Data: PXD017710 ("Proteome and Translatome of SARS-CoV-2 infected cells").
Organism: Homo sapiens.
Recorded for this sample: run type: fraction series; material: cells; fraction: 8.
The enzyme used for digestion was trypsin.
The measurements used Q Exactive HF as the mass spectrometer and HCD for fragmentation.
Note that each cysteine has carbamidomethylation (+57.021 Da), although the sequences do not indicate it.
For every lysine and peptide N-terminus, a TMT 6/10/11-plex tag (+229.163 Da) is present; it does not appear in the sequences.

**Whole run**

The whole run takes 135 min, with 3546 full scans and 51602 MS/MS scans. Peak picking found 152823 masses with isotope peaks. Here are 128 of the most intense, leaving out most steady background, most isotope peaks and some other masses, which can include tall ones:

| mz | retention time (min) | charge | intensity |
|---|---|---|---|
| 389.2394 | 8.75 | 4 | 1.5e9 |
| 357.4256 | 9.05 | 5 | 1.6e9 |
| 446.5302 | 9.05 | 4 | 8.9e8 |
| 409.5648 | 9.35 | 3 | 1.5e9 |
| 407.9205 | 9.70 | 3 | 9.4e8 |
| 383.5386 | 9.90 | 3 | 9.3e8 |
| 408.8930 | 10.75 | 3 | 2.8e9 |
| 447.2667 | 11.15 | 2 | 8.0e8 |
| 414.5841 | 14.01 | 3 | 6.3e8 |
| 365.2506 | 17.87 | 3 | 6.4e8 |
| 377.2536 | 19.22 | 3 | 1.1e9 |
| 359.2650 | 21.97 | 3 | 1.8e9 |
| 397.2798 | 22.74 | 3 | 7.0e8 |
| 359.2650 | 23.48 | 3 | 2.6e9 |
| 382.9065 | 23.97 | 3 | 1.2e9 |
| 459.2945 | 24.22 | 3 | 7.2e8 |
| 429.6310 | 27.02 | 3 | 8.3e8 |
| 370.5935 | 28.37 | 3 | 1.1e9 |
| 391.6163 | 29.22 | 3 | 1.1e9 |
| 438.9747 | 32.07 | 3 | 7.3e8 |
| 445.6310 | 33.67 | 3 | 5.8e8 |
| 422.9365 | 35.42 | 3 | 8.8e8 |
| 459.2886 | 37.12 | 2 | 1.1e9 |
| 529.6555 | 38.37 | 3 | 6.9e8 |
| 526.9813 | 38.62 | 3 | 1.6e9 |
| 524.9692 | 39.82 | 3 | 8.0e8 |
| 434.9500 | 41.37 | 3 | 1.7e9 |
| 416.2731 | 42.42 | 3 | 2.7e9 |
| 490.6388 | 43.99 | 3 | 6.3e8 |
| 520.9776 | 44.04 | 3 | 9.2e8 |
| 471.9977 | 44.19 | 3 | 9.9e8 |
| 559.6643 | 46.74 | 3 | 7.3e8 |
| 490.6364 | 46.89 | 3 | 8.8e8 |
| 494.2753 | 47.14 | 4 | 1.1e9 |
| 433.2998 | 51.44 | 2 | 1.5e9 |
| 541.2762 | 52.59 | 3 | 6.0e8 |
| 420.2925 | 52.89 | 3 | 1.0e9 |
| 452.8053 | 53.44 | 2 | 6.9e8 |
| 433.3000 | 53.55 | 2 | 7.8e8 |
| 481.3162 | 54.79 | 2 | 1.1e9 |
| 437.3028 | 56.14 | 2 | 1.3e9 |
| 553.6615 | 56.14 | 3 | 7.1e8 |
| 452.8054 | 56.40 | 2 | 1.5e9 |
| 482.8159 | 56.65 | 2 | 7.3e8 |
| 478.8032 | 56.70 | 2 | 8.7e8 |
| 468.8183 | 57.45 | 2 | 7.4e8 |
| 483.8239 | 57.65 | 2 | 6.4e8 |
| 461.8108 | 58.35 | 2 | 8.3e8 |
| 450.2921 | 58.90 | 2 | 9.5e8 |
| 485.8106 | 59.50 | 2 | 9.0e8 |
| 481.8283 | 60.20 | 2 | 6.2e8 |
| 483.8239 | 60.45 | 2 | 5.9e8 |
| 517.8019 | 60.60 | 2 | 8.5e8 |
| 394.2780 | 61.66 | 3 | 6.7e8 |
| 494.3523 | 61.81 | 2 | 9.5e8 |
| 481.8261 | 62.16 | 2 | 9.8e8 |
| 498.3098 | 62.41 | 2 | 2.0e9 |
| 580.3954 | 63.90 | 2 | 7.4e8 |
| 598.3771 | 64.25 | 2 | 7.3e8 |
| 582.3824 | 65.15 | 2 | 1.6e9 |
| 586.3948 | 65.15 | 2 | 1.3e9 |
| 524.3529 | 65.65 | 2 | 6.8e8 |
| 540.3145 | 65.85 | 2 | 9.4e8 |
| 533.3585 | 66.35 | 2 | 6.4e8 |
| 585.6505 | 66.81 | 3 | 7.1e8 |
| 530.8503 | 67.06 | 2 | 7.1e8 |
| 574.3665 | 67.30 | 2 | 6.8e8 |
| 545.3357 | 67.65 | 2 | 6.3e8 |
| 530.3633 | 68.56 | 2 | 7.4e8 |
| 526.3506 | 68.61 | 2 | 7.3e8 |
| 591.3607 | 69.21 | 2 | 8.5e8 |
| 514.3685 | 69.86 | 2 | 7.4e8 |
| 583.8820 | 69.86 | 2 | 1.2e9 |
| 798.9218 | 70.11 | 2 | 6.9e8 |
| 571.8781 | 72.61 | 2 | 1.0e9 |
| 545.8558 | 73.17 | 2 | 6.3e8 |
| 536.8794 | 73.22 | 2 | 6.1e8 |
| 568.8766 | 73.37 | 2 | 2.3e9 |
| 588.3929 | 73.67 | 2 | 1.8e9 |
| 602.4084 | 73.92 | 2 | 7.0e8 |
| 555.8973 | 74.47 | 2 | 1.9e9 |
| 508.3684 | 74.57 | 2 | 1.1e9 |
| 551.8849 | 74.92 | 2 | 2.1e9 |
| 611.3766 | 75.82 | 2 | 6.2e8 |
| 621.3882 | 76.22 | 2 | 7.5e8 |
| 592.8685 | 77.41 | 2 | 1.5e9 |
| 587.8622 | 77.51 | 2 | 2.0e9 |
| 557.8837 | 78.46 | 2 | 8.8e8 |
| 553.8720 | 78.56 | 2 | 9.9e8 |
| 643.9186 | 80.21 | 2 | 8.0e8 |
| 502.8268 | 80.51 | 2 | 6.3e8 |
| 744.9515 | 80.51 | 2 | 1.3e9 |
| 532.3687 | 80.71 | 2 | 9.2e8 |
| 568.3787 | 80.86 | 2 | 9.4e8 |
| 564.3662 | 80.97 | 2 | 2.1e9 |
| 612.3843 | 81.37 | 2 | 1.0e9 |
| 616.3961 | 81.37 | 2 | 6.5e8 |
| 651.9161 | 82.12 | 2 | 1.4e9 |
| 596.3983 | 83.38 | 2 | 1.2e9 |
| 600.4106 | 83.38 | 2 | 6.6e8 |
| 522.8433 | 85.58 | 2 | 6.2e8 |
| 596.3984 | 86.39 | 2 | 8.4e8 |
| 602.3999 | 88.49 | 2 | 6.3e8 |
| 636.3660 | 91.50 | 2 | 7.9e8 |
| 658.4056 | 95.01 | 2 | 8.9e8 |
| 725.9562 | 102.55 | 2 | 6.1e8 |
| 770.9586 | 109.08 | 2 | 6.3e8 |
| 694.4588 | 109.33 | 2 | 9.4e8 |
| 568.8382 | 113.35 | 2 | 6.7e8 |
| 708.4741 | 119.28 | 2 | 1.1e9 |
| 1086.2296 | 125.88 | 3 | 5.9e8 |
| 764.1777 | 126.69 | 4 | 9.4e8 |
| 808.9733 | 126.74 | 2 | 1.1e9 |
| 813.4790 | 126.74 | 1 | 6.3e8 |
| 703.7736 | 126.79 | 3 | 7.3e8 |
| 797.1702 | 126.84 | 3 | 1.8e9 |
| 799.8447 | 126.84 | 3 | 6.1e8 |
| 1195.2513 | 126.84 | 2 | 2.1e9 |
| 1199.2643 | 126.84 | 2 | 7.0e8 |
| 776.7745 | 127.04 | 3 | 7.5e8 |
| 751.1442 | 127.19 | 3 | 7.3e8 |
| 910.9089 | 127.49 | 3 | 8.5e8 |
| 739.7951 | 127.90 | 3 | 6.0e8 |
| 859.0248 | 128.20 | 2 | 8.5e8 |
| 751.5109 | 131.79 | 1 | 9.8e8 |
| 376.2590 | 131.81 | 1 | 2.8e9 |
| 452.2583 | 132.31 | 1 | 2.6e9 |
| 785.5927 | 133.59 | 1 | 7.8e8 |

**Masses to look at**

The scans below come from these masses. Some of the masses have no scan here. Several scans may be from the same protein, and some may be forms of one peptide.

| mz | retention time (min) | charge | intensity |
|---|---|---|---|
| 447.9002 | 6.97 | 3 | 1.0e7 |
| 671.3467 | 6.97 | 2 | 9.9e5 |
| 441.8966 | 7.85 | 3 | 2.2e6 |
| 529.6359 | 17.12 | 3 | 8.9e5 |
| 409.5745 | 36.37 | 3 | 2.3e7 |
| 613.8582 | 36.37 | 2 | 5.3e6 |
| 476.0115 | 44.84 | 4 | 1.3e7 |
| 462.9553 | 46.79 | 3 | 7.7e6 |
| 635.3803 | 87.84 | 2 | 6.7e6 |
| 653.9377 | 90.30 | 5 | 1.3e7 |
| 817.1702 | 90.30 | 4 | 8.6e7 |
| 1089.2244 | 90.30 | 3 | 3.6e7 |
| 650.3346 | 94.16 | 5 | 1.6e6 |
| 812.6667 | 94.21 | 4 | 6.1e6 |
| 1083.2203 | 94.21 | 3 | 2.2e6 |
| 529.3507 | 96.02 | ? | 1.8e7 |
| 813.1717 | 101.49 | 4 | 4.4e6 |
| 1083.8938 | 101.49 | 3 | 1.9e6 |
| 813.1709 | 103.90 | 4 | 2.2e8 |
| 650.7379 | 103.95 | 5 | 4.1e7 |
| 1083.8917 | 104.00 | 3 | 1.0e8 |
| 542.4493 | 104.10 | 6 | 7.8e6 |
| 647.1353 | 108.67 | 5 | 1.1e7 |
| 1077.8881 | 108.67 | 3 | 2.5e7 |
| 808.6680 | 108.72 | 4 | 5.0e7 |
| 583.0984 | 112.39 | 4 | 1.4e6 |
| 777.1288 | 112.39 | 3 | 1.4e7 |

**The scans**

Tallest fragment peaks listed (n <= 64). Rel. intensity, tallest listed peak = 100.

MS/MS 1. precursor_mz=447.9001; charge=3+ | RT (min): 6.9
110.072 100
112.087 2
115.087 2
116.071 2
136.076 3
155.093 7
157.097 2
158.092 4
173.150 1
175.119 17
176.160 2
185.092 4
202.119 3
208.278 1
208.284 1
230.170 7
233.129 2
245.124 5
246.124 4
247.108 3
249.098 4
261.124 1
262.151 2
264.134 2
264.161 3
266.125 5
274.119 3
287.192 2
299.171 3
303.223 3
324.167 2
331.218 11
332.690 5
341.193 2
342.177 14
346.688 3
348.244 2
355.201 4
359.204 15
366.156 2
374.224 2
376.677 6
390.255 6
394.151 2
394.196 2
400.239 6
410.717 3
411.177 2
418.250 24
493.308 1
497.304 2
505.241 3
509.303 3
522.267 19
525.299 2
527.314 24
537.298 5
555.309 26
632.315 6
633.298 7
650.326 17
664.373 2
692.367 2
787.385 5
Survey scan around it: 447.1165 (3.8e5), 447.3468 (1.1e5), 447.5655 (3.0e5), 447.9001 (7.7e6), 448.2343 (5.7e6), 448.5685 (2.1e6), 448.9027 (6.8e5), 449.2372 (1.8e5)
First choice: TSHHQYPSR, 0.99
Source protein: Androgen-induced gene 1 protein (AIG1, Q9NVV5)
Fragment annotation: 110.072 immonium H, 112.087 immonium R-NH3, 136.076 immonium Y, 157.097 internal PS-CO, 158.092 y1-NH3, 175.119 y1, 185.092 internal PS, 230.170 tag ion, 233.129 internal YP-CO, 245.124 y2-NH3, 261.124 internal YP, 262.151 y2, 266.125 internal HQ, 303.223 a1, 331.218 b1, 341.193 y3-H2O, 342.177 y3-NH3, 346.688 b4++, 359.204 y3, 390.255 a2, 394.196 y6++, 400.239 b2-H2O, 410.717 b5++, 418.250 b2, 505.241 y4-NH3, 522.267 y4, 527.314 a3, 537.298 b3-H2O, 555.309 b3, 632.315 y5-H2O, 633.298 y5-NH3, 650.326 y5, 664.373 a4, 692.367 b4, 787.385 y6

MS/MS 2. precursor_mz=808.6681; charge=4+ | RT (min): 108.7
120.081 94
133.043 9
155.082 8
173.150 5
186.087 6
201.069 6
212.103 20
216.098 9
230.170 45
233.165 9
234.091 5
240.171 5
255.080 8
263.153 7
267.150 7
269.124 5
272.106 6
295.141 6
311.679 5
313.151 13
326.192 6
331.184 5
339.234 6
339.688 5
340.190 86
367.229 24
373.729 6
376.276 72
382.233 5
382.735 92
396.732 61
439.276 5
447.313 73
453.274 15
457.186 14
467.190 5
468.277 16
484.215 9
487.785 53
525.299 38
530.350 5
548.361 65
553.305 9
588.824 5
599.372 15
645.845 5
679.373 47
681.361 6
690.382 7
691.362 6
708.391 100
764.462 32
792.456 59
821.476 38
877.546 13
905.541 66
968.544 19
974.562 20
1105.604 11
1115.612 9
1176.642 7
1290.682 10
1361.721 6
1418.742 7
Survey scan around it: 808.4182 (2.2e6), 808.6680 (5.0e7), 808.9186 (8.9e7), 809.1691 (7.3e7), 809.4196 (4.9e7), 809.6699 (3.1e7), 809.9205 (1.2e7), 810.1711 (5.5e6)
First choice: HTGPGILS(-h2o)MANAGPNTNGSQFFICTAK, 0.90
Source protein: Peptidyl-prolyl cis-trans isomerase A (PPIA, P62937)
Fragment annotation: 120.081 immonium F, 133.043 immonium C(cam), 155.082 internal GP, 186.087 internal AN, 201.069 internal S(-h2o)M, 212.103 internal PN, 216.098 internal NT, 230.170 tag ion, 263.153 b3++, 269.124 internal GPN, 272.106 internal S(-h2o)MA, 295.141 internal PNT-H2O, 311.679 b4++, 313.151 internal PNT, 331.184 b5-H2O++, 339.234 a1, 340.190 b5++, 367.229 b1, 376.276 y1, 396.732 b6++, 447.313 y2, 453.274 b7++, 468.277 b2, 484.215 internal PNTNG, 487.785 b8++, 525.299 b3, 530.350 y3-H2O, 548.361 y3, 553.305 b9++, 588.824 b10++, 645.845 b11++, 679.373 b5, 681.361 b12++, 690.382 y4-H2O, 691.362 y4-NH3, 708.391 y4, 764.462 a6, 792.456 b6, 821.476 y5, 877.546 a7, 905.541 b7, 968.544 y6, 974.562 b8, 1105.604 b9, 1115.612 y7, 1176.642 b10, 1290.682 b11, 1361.721 b12, 1418.742 b13

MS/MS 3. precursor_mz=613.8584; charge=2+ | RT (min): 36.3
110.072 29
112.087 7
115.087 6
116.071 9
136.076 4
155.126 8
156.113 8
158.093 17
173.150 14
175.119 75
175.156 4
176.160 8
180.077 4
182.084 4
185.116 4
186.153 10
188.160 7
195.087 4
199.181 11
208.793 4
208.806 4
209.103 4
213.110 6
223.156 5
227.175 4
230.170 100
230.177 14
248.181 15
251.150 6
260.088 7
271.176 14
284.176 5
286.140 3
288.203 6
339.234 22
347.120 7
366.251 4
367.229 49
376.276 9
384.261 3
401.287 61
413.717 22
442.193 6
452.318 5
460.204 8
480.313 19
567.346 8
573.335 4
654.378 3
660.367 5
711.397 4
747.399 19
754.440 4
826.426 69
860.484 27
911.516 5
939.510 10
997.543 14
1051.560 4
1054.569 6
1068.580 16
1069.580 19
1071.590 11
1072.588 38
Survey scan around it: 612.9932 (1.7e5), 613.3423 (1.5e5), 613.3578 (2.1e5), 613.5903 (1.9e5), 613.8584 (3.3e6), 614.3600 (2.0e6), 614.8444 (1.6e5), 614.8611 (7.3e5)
First choice: HLSSGDLLR, 0.99
Source protein: GTP:AMP phosphotransferase AK3, mitochondrial (AK3, Q9UIJ7)
Fragment annotation: 110.072 immonium H, 112.087 immonium R-NH3, 158.093 y1-NH3, 175.119 y1, 199.181 internal LL-CO, 227.175 internal LL, 230.170 tag ion, 260.088 internal SGD, 271.176 y2-NH3, 286.140 internal GDL, 288.203 y2, 339.234 a1, 347.120 internal SSGD, 367.229 b1, 384.261 y3-NH3, 401.287 y3, 413.717 b6++, 452.318 a2, 480.313 b2, 567.346 b3, 573.335 y5, 654.378 b4, 660.367 y6, 711.397 b5, 747.399 y7, 826.426 b6, 860.484 y8, 911.516 a7, 939.510 b7

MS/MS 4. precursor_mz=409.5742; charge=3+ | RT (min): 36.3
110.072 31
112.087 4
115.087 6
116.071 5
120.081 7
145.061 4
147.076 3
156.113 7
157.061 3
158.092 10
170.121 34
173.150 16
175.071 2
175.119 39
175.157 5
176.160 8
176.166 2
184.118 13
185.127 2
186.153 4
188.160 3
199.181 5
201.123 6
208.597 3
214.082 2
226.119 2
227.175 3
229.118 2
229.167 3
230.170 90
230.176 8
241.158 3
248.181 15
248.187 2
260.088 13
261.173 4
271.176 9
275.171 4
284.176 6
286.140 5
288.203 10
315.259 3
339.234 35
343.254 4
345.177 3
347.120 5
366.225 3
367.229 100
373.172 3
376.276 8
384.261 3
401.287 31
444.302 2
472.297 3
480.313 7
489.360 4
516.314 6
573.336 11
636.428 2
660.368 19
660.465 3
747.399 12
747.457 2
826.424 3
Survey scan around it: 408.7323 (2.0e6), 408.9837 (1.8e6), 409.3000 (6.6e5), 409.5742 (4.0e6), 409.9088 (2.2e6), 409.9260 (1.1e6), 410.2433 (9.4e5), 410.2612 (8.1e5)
Same neutral mass as scan 3, in a different charge state and at about the same time. Shared peaks include that scan's b2, b6, y1, y2, y3, y5, y6 and y7.
First choice: HLSSGDLLR, 0.99
Source protein: GTP:AMP phosphotransferase AK3, mitochondrial (AK3, Q9UIJ7)
Fragment annotation: 110.072 immonium H, 112.087 immonium R-NH3, 145.061 internal SG, 147.076 internal SS-CO, 157.061 internal SS-H2O, 158.092 y1-NH3, 175.071 internal SS, 175.119 y1, 184.118 b1++, 199.181 internal LL-CO, 201.123 internal LS, 227.175 internal LL, 229.118 internal DL, 230.170 tag ion, 260.088 internal SGD, 271.176 y2-NH3, 275.171 b3-H2O++, 284.176 b3++, 286.140 internal GDL, 288.203 y2, 339.234 a1, 345.177 internal LSSG, 347.120 internal SSGD, 367.229 b1, 373.172 internal SGDL, 384.261 y3-NH3, 401.287 y3, 480.313 b2, 516.314 y4, 573.336 y5, 660.368 y6, 747.399 y7, 826.424 b6

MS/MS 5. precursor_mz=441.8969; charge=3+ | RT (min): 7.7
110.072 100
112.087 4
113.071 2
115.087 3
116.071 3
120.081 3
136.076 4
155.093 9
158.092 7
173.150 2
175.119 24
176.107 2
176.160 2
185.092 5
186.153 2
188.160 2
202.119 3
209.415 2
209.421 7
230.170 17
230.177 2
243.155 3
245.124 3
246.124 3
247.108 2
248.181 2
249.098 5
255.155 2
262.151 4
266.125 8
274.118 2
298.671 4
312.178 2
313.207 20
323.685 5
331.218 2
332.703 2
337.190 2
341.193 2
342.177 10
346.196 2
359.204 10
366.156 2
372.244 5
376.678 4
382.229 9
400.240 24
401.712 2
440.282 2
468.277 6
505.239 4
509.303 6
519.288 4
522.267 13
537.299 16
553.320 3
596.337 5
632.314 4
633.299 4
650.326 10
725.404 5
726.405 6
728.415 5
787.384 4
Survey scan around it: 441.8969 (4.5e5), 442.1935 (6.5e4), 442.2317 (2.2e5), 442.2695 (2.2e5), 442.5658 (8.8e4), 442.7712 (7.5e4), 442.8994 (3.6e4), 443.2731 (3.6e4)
Relative to scan 1, the neutral mass is about 18.01 Da lighter. Recurring here: that scan's b1, y1, y2, y3, y4, y5 and y6. Moved by the same mass, divided by the ion's charge: that scan's b2 to 400.240, b3 to 537.299, b5++ to 401.712.
First choice: TS(-h2o)HHQYPSR, 0.75 or T(-h2o)SHHQYPSR, 0.15
Source protein: Androgen-induced gene 1 protein (AIG1, Q9NVV5)
Fragment annotation (best match): 110.072 immonium H, 112.087 immonium R-NH3, 136.076 immonium Y, 158.092 y1-NH3, 175.119 y1, 185.092 internal PS, 230.170 tag ion, 245.124 y2-NH3, 262.151 y2, 266.125 internal HQ, 331.218 b1, 341.193 y3-H2O, 342.177 y3-NH3, 359.204 y3, 372.244 a2, 382.229 b2-H2O, 400.240 b2, 401.712 b5++, 505.239 y4-NH3, 509.303 a3, 519.288 b3-H2O, 522.267 y4, 537.299 b3, 632.314 y5-H2O, 633.299 y5-NH3, 650.326 y5, 787.384 y6

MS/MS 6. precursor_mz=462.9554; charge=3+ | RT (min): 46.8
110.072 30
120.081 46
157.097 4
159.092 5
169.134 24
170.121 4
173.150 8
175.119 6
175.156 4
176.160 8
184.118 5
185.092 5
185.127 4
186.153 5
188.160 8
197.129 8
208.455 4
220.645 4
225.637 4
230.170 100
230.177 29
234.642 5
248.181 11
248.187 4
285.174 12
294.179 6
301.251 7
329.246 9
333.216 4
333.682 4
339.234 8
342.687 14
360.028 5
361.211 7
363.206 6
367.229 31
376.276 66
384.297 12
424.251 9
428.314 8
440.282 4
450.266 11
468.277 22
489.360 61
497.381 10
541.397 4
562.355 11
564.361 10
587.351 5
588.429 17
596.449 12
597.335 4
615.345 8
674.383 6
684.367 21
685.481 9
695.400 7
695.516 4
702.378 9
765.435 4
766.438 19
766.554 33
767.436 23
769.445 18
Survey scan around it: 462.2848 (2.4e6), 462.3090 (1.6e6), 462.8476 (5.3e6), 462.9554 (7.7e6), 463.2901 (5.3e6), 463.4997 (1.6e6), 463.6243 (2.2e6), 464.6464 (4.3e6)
First choice: HTFSPVIK, 0.99
Source protein: Rho guanine nucleotide exchange factor 12 (ARHGEF12, Q9NZN5)
Fragment annotation: 110.072 immonium H, 120.081 immonium F, 157.097 internal SP-CO, 169.134 internal PV-CO, 184.118 b1++, 185.092 internal SP, 197.129 internal PV, 225.637 b2-H2O++, 230.170 tag ion, 234.642 b2++, 339.234 a1, 342.687 b4-H2O++, 367.229 b1, 376.276 y1, 440.282 a2, 450.266 b2-H2O, 468.277 b2, 489.360 y2, 587.351 a3, 588.429 y3, 597.335 b3-H2O, 615.345 b3, 674.383 a4, 684.367 b4-H2O, 685.481 y4, 702.378 b4

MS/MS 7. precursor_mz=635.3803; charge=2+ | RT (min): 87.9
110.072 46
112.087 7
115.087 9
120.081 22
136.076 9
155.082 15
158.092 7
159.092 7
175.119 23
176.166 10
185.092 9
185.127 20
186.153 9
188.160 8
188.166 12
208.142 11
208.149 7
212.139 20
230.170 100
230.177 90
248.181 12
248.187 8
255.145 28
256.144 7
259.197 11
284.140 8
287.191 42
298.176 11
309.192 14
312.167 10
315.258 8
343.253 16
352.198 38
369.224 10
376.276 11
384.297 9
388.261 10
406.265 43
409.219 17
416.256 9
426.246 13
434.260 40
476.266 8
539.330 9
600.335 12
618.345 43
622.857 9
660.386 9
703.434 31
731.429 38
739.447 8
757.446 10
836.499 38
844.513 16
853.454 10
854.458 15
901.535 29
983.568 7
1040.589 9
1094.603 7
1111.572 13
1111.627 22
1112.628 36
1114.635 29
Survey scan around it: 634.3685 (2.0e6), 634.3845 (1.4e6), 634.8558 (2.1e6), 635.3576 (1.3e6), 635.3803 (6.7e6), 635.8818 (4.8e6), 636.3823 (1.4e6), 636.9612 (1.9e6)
First choice: GFPSILGPPR, 0.99
Source protein: Rho guanine nucleotide exchange factor 12 (ARHGEF12, Q9NZN5)
Fragment annotation: 112.087 immonium R-NH3, 120.081 immonium F, 155.082 internal GP, 158.092 y1-NH3, 175.119 y1, 185.092 internal PS, 230.170 tag ion, 255.145 y2-NH3, 259.197 a1, 287.191 b1, 298.176 internal PSI, 352.198 y3-NH3, 369.224 y3, 406.265 a2, 409.219 y4-NH3, 426.246 y4, 434.260 b2, 539.330 y5, 600.335 b4-H2O, 618.345 b4, 703.434 a5, 731.429 b5, 739.447 y7, 836.499 y8, 844.513 b6, 901.535 b7, 983.568 y9

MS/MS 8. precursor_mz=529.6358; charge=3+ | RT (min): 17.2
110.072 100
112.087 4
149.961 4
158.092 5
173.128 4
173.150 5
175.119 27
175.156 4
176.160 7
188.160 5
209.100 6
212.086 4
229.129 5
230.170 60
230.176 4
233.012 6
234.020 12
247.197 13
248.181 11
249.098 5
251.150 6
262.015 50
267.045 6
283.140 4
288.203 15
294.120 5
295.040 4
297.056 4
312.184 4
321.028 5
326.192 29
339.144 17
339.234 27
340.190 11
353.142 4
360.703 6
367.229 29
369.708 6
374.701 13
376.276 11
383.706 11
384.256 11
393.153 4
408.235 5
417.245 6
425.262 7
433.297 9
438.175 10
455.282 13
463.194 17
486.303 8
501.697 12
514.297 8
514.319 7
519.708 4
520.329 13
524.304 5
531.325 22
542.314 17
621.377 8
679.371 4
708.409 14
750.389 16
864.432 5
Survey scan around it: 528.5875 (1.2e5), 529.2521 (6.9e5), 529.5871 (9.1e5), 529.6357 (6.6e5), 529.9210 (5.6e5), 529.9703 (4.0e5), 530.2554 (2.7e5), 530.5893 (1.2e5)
First choice: PQSHSLSTSGK, 0.99
Source protein: Rho guanine nucleotide exchange factor 12 (ARHGEF12, Q9NZN5)
Fragment annotation: 110.072 immonium H, 230.170 tag ion, 340.190 b4++, 374.701 b5-H2O++, 376.276 y1, 383.706 b5++, 433.297 y2, 455.282 b2, 514.319 a3, 520.329 y3, 524.304 b3-H2O, 542.314 b3, 621.377 y4, 679.371 b4, 708.409 y5

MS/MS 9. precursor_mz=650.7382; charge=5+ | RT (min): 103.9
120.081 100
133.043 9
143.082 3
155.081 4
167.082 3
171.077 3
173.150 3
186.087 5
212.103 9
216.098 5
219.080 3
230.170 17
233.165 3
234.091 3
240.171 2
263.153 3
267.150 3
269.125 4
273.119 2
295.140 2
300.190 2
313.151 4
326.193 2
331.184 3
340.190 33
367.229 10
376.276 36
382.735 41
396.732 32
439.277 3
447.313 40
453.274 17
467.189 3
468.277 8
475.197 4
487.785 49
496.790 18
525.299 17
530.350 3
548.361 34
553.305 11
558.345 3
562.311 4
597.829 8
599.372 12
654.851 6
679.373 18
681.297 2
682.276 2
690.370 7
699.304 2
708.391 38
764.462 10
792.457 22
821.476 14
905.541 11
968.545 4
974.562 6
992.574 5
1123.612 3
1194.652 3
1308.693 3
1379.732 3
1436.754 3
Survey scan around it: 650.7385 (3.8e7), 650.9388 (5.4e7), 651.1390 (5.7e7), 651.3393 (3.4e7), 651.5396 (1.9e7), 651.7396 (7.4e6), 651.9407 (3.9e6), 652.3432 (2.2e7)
Relative to scan 2, the neutral mass is about 18.01 Da heavier. The peaks in common include that scan's b7, b7++, y1, y2, y3, y4, y5 and y6. Moved by the same mass, divided by the ion's charge: that scan's b8 to 992.574, b8++ to 496.790, b9 to 1123.612, b9++ to 562.311, b10 to 1194.652.
First choice: HTGPGILSMANAGPNTNGSQFFICTAK, 0.99
Source protein: Peptidyl-prolyl cis-trans isomerase A (PPIA, P62937)
Fragment annotation: 120.081 immonium F, 133.043 immonium C(cam), 155.081 internal GP, 186.087 internal AN, 212.103 internal PN, 216.098 internal NT, 219.080 internal SM, 230.170 tag ion, 263.153 b3++, 269.125 internal GPN, 273.119 internal TNG, 295.140 internal PNT-H2O, 313.151 internal PNT, 331.184 b5-H2O++, 340.190 b5++, 367.229 b1, 376.276 y1, 396.732 b6++, 447.313 y2, 453.274 b7++, 468.277 b2, 487.785 b8-H2O++, 496.790 b8++, 525.299 b3, 530.350 y3-H2O, 548.361 y3, 553.305 b9-H2O++, 562.311 b9++, 597.829 b10++, 654.851 b11++, 679.373 b5, 690.370 b12++, 708.391 y4, 764.462 a6, 792.457 b6, 821.476 y5, 905.541 b7, 968.545 y6, 974.562 b8-H2O, 992.574 b8, 1123.612 b9, 1194.652 b10, 1308.693 b11, 1379.732 b12, 1436.754 b13

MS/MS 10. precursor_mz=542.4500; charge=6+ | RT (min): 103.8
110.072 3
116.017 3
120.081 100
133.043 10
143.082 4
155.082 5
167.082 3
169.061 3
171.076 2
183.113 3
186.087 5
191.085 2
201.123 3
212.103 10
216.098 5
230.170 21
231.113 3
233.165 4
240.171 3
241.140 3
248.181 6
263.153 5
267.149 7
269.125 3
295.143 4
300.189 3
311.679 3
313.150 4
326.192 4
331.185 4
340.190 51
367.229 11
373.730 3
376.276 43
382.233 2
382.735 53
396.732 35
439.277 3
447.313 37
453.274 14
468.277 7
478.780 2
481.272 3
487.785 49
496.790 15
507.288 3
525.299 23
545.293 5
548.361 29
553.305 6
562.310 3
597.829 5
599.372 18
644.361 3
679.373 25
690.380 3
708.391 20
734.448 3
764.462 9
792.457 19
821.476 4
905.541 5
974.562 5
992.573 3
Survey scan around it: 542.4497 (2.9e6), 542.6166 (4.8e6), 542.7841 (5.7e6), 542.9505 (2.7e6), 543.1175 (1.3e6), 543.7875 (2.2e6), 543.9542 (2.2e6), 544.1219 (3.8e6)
The same neutral mass as scan 9, at another charge and at about the same time. Shared peaks include scan 9's b8++, b9++, b10++, y1, y2, y3, y4 and y5.
First choice: HTGPGILSMANAGPNTNGSQFFICTAK, 0.99
Source protein: Peptidyl-prolyl cis-trans isomerase A (PPIA, P62937)
Fragment annotation: 110.072 immonium H, 120.081 immonium F, 133.043 immonium C(cam), 155.082 internal GP, 183.113 internal LS-H2O, 186.087 internal AN, 201.123 internal LS, 212.103 internal PN, 216.098 internal NT, 230.170 tag ion, 263.153 b3++, 267.149 internal FF-CO, 269.125 internal GPN, 295.143 internal FF, 311.679 b4++, 313.150 internal PNT, 331.185 b5-H2O++, 340.190 b5++, 367.229 b1, 376.276 y1, 396.732 b6++, 447.313 y2, 453.274 b7++, 468.277 b2, 487.785 b8-H2O++, 496.790 b8++, 507.288 b3-H2O, 525.299 b3, 548.361 y3, 553.305 b9-H2O++, 562.310 b9++, 597.829 b10++, 679.373 b5, 690.380 y4-H2O, 708.391 y4, 764.462 a6, 792.457 b6, 821.476 y5, 905.541 b7, 974.562 b8-H2O, 992.573 b8

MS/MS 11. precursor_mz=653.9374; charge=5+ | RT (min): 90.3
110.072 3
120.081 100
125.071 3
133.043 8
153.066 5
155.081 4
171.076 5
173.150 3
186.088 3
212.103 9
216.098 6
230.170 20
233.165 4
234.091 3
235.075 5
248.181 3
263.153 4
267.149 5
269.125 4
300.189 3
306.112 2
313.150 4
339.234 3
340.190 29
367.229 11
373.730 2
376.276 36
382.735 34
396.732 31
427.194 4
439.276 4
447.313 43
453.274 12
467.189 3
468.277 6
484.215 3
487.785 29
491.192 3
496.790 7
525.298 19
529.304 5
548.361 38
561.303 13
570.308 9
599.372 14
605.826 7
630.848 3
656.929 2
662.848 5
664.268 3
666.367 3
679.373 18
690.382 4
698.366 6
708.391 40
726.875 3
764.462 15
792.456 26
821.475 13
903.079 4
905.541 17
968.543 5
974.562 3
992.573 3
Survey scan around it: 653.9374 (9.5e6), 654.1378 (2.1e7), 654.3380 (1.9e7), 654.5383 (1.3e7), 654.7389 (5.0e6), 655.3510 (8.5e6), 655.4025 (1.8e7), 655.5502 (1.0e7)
Relative to scan 10, the neutral mass is about 15.99 Da heavier. The peaks in common include that scan's b7++, b8, b8++, y1, y2, y3, y4 and y5. Moved by the same mass, divided by the ion's charge: scan 10's b9++ to 570.308, b10++ to 605.826.
First choice: HTGPGILSM(ox)ANAGPNTNGSQFFICTAK, 0.99
Source protein: Peptidyl-prolyl cis-trans isomerase A (PPIA, P62937)
Fragment annotation: 110.072 immonium H, 120.081 immonium F, 133.043 immonium C(cam), 155.081 internal GP, 186.088 internal AN, 212.103 internal PN, 216.098 internal NT, 230.170 tag ion, 235.075 internal SM(ox), 263.153 b3++, 269.125 internal GPN, 306.112 internal SM(ox)A, 313.150 internal PNT, 339.234 a1, 340.190 b5++, 367.229 b1, 376.276 y1, 396.732 b6++, 427.194 internal PNTN, 447.313 y2, 453.274 b7++, 468.277 b2, 484.215 internal PNTNG, 487.785 b8-H2O++, 496.790 b8++, 525.298 b3, 548.361 y3, 561.303 b9-H2O++, 570.308 b9++, 605.826 b10++, 662.848 b11++, 679.373 b5, 690.382 y4-H2O, 698.366 b12++, 708.391 y4, 726.875 b13++, 764.462 a6, 792.456 b6, 821.475 y5, 905.541 b7, 968.543 y6, 974.562 b8-H2O, 992.573 b8

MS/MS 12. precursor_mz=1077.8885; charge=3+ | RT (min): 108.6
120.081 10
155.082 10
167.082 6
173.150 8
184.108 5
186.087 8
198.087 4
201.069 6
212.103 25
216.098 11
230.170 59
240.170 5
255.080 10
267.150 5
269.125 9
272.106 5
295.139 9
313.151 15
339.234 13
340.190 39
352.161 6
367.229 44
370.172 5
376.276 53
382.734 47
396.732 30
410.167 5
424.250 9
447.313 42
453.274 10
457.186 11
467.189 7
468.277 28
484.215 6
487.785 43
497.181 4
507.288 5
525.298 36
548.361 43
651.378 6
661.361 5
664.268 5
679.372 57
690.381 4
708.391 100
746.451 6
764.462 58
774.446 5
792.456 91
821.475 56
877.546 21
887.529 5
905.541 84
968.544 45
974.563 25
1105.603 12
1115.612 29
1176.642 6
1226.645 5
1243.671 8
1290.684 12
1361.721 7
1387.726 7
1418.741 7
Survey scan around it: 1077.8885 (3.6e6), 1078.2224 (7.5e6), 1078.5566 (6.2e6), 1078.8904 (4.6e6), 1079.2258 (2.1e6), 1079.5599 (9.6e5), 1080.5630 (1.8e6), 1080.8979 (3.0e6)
Same neutral mass as scan 2, at another charge and at about the same time. Recurring here: that scan's b13, y1, y2, y3, y4, y5, y6 and y7.
First choice: HTGPGILS(-h2o)MANAGPNTNGSQFFICTAK, 0.90
Source protein: Peptidyl-prolyl cis-trans isomerase A (PPIA, P62937)
Fragment annotation: 120.081 immonium F, 155.082 internal GP, 184.108 internal PN-CO, 186.087 internal AN, 198.087 internal NT-H2O, 201.069 internal S(-h2o)M, 212.103 internal PN, 216.098 internal NT, 230.170 tag ion, 269.125 internal GPN, 272.106 internal S(-h2o)MA, 295.139 internal PNT-H2O, 313.151 internal PNT, 339.234 a1, 340.190 b5++, 367.229 b1, 370.172 internal GPNT, 376.276 y1, 396.732 b6++, 447.313 y2, 453.274 b7++, 468.277 b2, 484.215 internal PNTNG, 487.785 b8++, 507.288 b3-H2O, 525.298 b3, 548.361 y3, 651.378 a5, 661.361 b5-H2O, 679.372 b5, 690.381 y4-H2O, 708.391 y4, 764.462 a6, 774.446 b6-H2O, 792.456 b6, 821.475 y5, 877.546 a7, 887.529 b7-H2O, 905.541 b7, 968.544 y6, 974.563 b8, 1105.603 b9, 1115.612 y7, 1176.642 b10, 1226.645 y8-NH3, 1243.671 y8, 1290.684 b11, 1361.721 b12, 1387.726 y10, 1418.741 b13

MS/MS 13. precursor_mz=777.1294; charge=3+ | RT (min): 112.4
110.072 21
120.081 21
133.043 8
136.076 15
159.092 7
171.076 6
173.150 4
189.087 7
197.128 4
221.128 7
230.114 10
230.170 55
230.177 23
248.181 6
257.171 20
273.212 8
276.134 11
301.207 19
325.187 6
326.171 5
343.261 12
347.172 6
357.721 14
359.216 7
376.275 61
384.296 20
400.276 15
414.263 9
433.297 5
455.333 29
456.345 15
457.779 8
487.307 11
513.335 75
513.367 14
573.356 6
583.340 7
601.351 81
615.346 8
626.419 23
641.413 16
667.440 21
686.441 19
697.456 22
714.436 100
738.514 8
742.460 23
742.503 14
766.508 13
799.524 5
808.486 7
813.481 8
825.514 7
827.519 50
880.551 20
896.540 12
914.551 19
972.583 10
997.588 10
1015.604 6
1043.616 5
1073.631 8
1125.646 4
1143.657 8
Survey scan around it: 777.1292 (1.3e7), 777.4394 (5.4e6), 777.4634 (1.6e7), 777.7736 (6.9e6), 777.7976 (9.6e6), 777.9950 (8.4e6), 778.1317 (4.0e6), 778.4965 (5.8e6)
First choice: AVSNLLSTQLTFQAIHK, 0.99
Source protein: cGMP-inhibited 3',5'-cyclic phosphodiesterase 3A (PDE3A, Q14432)
Fragment annotation: 110.072 immonium H, 120.081 immonium F, 171.076 internal ST-H2O, 189.087 internal ST, 230.114 internal TQ, 230.170 tag ion, 257.171 y2++, 273.212 a1, 276.134 internal FQ, 301.207 b1, 347.172 internal FQA, 376.275 y1, 400.276 b2, 487.307 b3, 513.335 y2, 573.356 a4, 583.340 b4-H2O, 601.351 b4, 626.419 y3, 686.441 a5, 697.456 y4, 714.436 b5, 799.524 a6, 825.514 y5, 827.519 b6, 896.540 b7-H2O, 914.551 b7, 972.583 y6, 997.588 b8-H2O, 1015.604 b8, 1073.631 y7, 1125.646 b9-H2O, 1143.657 b9

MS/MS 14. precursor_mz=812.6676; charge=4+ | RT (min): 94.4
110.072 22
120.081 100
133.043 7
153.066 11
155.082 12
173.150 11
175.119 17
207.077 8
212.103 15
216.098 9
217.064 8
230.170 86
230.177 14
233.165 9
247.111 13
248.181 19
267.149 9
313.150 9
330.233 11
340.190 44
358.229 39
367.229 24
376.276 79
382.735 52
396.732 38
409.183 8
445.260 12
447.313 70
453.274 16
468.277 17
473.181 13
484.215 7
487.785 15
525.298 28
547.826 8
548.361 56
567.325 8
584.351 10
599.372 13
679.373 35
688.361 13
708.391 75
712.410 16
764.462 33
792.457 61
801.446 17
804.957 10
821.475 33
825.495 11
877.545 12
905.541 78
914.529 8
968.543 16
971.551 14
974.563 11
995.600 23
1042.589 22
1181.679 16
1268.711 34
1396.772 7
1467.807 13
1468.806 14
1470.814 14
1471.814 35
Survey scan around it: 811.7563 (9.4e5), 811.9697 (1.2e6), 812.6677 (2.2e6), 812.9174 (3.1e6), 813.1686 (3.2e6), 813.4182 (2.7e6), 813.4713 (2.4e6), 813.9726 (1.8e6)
Relative to scan 12, this peptide measures about 16.00 Da heavier. The peaks in common include that scan's b8, b8++, y1, y2, y3, y4, y5 and y6.
First choice: HTGPGILS(-h2o)M(ox)ANAGPNTNGSQFFICTAK, 0.85
Source protein: Peptidyl-prolyl cis-trans isomerase A (PPIA, P62937)
Fragment annotation: 110.072 immonium H, 120.081 immonium F, 133.043 immonium C(cam), 155.082 internal GP, 212.103 internal PN, 216.098 internal NT, 217.064 internal S(-h2o)M(ox), 230.170 tag ion, 313.150 internal PNT, 340.190 b5++, 367.229 b1, 376.276 y1, 396.732 b6++, 447.313 y2, 453.274 b7++, 468.277 b2, 484.215 internal PNTNG, 487.785 b8++, 525.298 b3, 548.361 y3, 679.373 b5, 708.391 y4, 764.462 a6, 792.457 b6, 821.475 y5, 877.545 a7, 905.541 b7, 968.543 y6, 974.563 b8

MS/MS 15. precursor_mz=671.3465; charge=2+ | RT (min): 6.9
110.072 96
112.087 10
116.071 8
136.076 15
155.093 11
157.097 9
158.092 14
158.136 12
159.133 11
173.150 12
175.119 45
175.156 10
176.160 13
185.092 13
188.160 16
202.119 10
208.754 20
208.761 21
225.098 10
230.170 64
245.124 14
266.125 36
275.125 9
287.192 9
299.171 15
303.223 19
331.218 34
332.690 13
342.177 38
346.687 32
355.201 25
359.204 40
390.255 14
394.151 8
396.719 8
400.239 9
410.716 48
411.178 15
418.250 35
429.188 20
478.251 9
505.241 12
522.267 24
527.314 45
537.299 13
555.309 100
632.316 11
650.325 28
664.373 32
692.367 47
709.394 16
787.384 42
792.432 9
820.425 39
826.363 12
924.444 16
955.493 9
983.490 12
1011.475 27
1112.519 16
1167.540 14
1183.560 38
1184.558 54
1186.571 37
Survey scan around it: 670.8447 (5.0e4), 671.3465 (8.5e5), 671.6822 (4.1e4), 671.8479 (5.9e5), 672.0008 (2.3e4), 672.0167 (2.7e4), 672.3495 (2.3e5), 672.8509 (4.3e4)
Same neutral mass as scan 1, in a different charge state and at about the same time. The peaks in common include that scan's b4, b4++, b5++, y1, y3, y4, y5 and y6.
First choice: TSHHQYPSR, 0.99
Source protein: Androgen-induced gene 1 protein (AIG1, Q9NVV5)
Fragment annotation: 110.072 immonium H, 112.087 immonium R-NH3, 136.076 immonium Y, 157.097 internal PS-CO, 158.092 y1-NH3, 175.119 y1, 185.092 internal PS, 225.098 internal SH, 230.170 tag ion, 245.124 y2-NH3, 266.125 internal HQ, 275.125 internal HH, 303.223 a1, 331.218 b1, 342.177 y3-NH3, 346.687 b4++, 359.204 y3, 390.255 a2, 400.239 b2-H2O, 410.716 b5++, 418.250 b2, 429.188 internal HQY, 505.241 y4-NH3, 522.267 y4, 527.314 a3, 537.299 b3-H2O, 555.309 b3, 632.316 y5-H2O, 650.325 y5, 664.373 a4, 692.367 b4, 787.384 y6, 792.432 a5, 820.425 b5, 924.444 y7, 955.493 a6, 983.490 b6, 1011.475 y8

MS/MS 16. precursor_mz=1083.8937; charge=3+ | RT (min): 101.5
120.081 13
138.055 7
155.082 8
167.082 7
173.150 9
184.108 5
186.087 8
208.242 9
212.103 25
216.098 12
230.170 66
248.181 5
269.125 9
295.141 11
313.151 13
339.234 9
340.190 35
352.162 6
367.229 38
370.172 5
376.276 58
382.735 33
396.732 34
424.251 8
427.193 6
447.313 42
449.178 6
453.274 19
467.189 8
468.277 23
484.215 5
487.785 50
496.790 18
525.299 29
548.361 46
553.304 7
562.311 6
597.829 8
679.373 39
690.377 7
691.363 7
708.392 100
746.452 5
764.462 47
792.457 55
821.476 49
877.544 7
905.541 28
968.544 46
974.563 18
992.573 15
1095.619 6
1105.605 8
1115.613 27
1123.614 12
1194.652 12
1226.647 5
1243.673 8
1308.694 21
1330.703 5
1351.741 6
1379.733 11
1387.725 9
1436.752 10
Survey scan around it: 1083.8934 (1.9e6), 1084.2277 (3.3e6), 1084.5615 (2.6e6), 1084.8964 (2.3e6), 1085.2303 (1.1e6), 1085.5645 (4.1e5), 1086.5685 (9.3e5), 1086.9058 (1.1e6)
The same neutral mass as scan 10, in a different charge state, but 2 min earlier. The peaks in common include scan 10's b8++, b9++, b10++, y1, y2, y3, y4 and y5.
First choice: HTGPGILSMANAGPNTNGSQFFICTAK, 0.99
Source protein: Peptidyl-prolyl cis-trans isomerase A (PPIA, P62937)
Fragment annotation: 120.081 immonium F, 155.082 internal GP, 184.108 internal PN-CO, 186.087 internal AN, 212.103 internal PN, 216.098 internal NT, 230.170 tag ion, 269.125 internal GPN, 295.141 internal PNT-H2O, 313.151 internal PNT, 339.234 a1, 340.190 b5++, 367.229 b1, 370.172 internal GPNT, 376.276 y1, 396.732 b6++, 427.193 internal PNTN, 447.313 y2, 453.274 b7++, 468.277 b2, 484.215 internal PNTNG, 487.785 b8-H2O++, 496.790 b8++, 525.299 b3, 548.361 y3, 553.304 b9-H2O++, 562.311 b9++, 597.829 b10++, 679.373 b5, 690.377 y4-H2O, 691.363 y4-NH3, 708.392 y4, 764.462 a6, 792.457 b6, 821.476 y5, 877.544 a7, 905.541 b7, 968.544 y6, 974.563 b8-H2O, 992.573 b8, 1095.619 a9, 1105.605 b9-H2O, 1115.613 y7, 1123.614 b9, 1194.652 b10, 1226.647 y8-NH3, 1243.673 y8, 1308.694 b11, 1330.703 y9, 1351.741 a12, 1379.733 b12, 1387.725 y10, 1436.752 b13

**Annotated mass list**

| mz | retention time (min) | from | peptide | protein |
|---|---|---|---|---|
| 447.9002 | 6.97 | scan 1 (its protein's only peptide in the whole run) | TSHHQYPSR | AIG1 (rests on one peptide) |
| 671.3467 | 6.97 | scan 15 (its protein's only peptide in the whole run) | TSHHQYPSR | AIG1 (rests on one peptide) |
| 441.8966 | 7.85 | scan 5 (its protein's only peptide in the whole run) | TS(-h2o)HHQYPSR (site uncertain) | AIG1 (rests on one peptide) |
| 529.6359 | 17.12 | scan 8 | PQSHSLSTSGK | ARHGEF12 |
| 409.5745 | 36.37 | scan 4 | HLSSGDLLR | AK3 |
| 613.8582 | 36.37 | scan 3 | HLSSGDLLR | AK3 |
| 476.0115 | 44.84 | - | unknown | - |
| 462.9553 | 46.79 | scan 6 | HTFSPVIK | ARHGEF12 |
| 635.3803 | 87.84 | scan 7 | GFPSILGPPR | ARHGEF12 |
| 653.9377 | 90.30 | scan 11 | HTGPGILSM(ox)ANAGPNTNGSQFFICTAK | PPIA |
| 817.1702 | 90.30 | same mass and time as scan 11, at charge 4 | HTGPGILSM(ox)ANAGPNTNGSQFFICTAK | PPIA |
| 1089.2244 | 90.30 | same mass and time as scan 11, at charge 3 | HTGPGILSM(ox)ANAGPNTNGSQFFICTAK | PPIA |
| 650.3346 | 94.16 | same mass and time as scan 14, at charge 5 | HTGPGILS(-h2o)M(ox)ANAGPNTNGSQFFICTAK | PPIA |
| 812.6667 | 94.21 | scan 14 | HTGPGILS(-h2o)M(ox)ANAGPNTNGSQFFICTAK | PPIA |
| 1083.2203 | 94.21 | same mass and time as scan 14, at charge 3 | HTGPGILS(-h2o)M(ox)ANAGPNTNGSQFFICTAK | PPIA |
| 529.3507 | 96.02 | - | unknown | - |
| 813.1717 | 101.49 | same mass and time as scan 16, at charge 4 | HTGPGILSMANAGPNTNGSQFFICTAK | PPIA |
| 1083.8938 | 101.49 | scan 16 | HTGPGILSMANAGPNTNGSQFFICTAK | PPIA |
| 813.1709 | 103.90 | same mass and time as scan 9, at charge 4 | HTGPGILSMANAGPNTNGSQFFICTAK | PPIA |
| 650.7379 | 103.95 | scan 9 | HTGPGILSMANAGPNTNGSQFFICTAK | PPIA |
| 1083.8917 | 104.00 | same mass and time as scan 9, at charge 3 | HTGPGILSMANAGPNTNGSQFFICTAK | PPIA |
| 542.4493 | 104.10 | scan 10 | HTGPGILSMANAGPNTNGSQFFICTAK | PPIA |
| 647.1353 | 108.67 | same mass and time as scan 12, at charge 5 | HTGPGILS(-h2o)MANAGPNTNGSQFFICTAK | PPIA |
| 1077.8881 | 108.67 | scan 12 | HTGPGILS(-h2o)MANAGPNTNGSQFFICTAK | PPIA |
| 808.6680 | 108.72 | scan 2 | HTGPGILS(-h2o)MANAGPNTNGSQFFICTAK | PPIA |
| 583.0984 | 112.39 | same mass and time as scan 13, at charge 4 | AVSNLLSTQLTFQAIHK | PDE3A |
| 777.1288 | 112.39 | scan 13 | AVSNLLSTQLTFQAIHK | PDE3A |

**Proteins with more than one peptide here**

- Scans 6, 7 and 8: 3 peptides of Rho guanine nucleotide exchange factor 12 (ARHGEF12, Q9NZN5). These scans cover residues 596-605, 1074-1081 and 1192-1202 of its 1544 residues.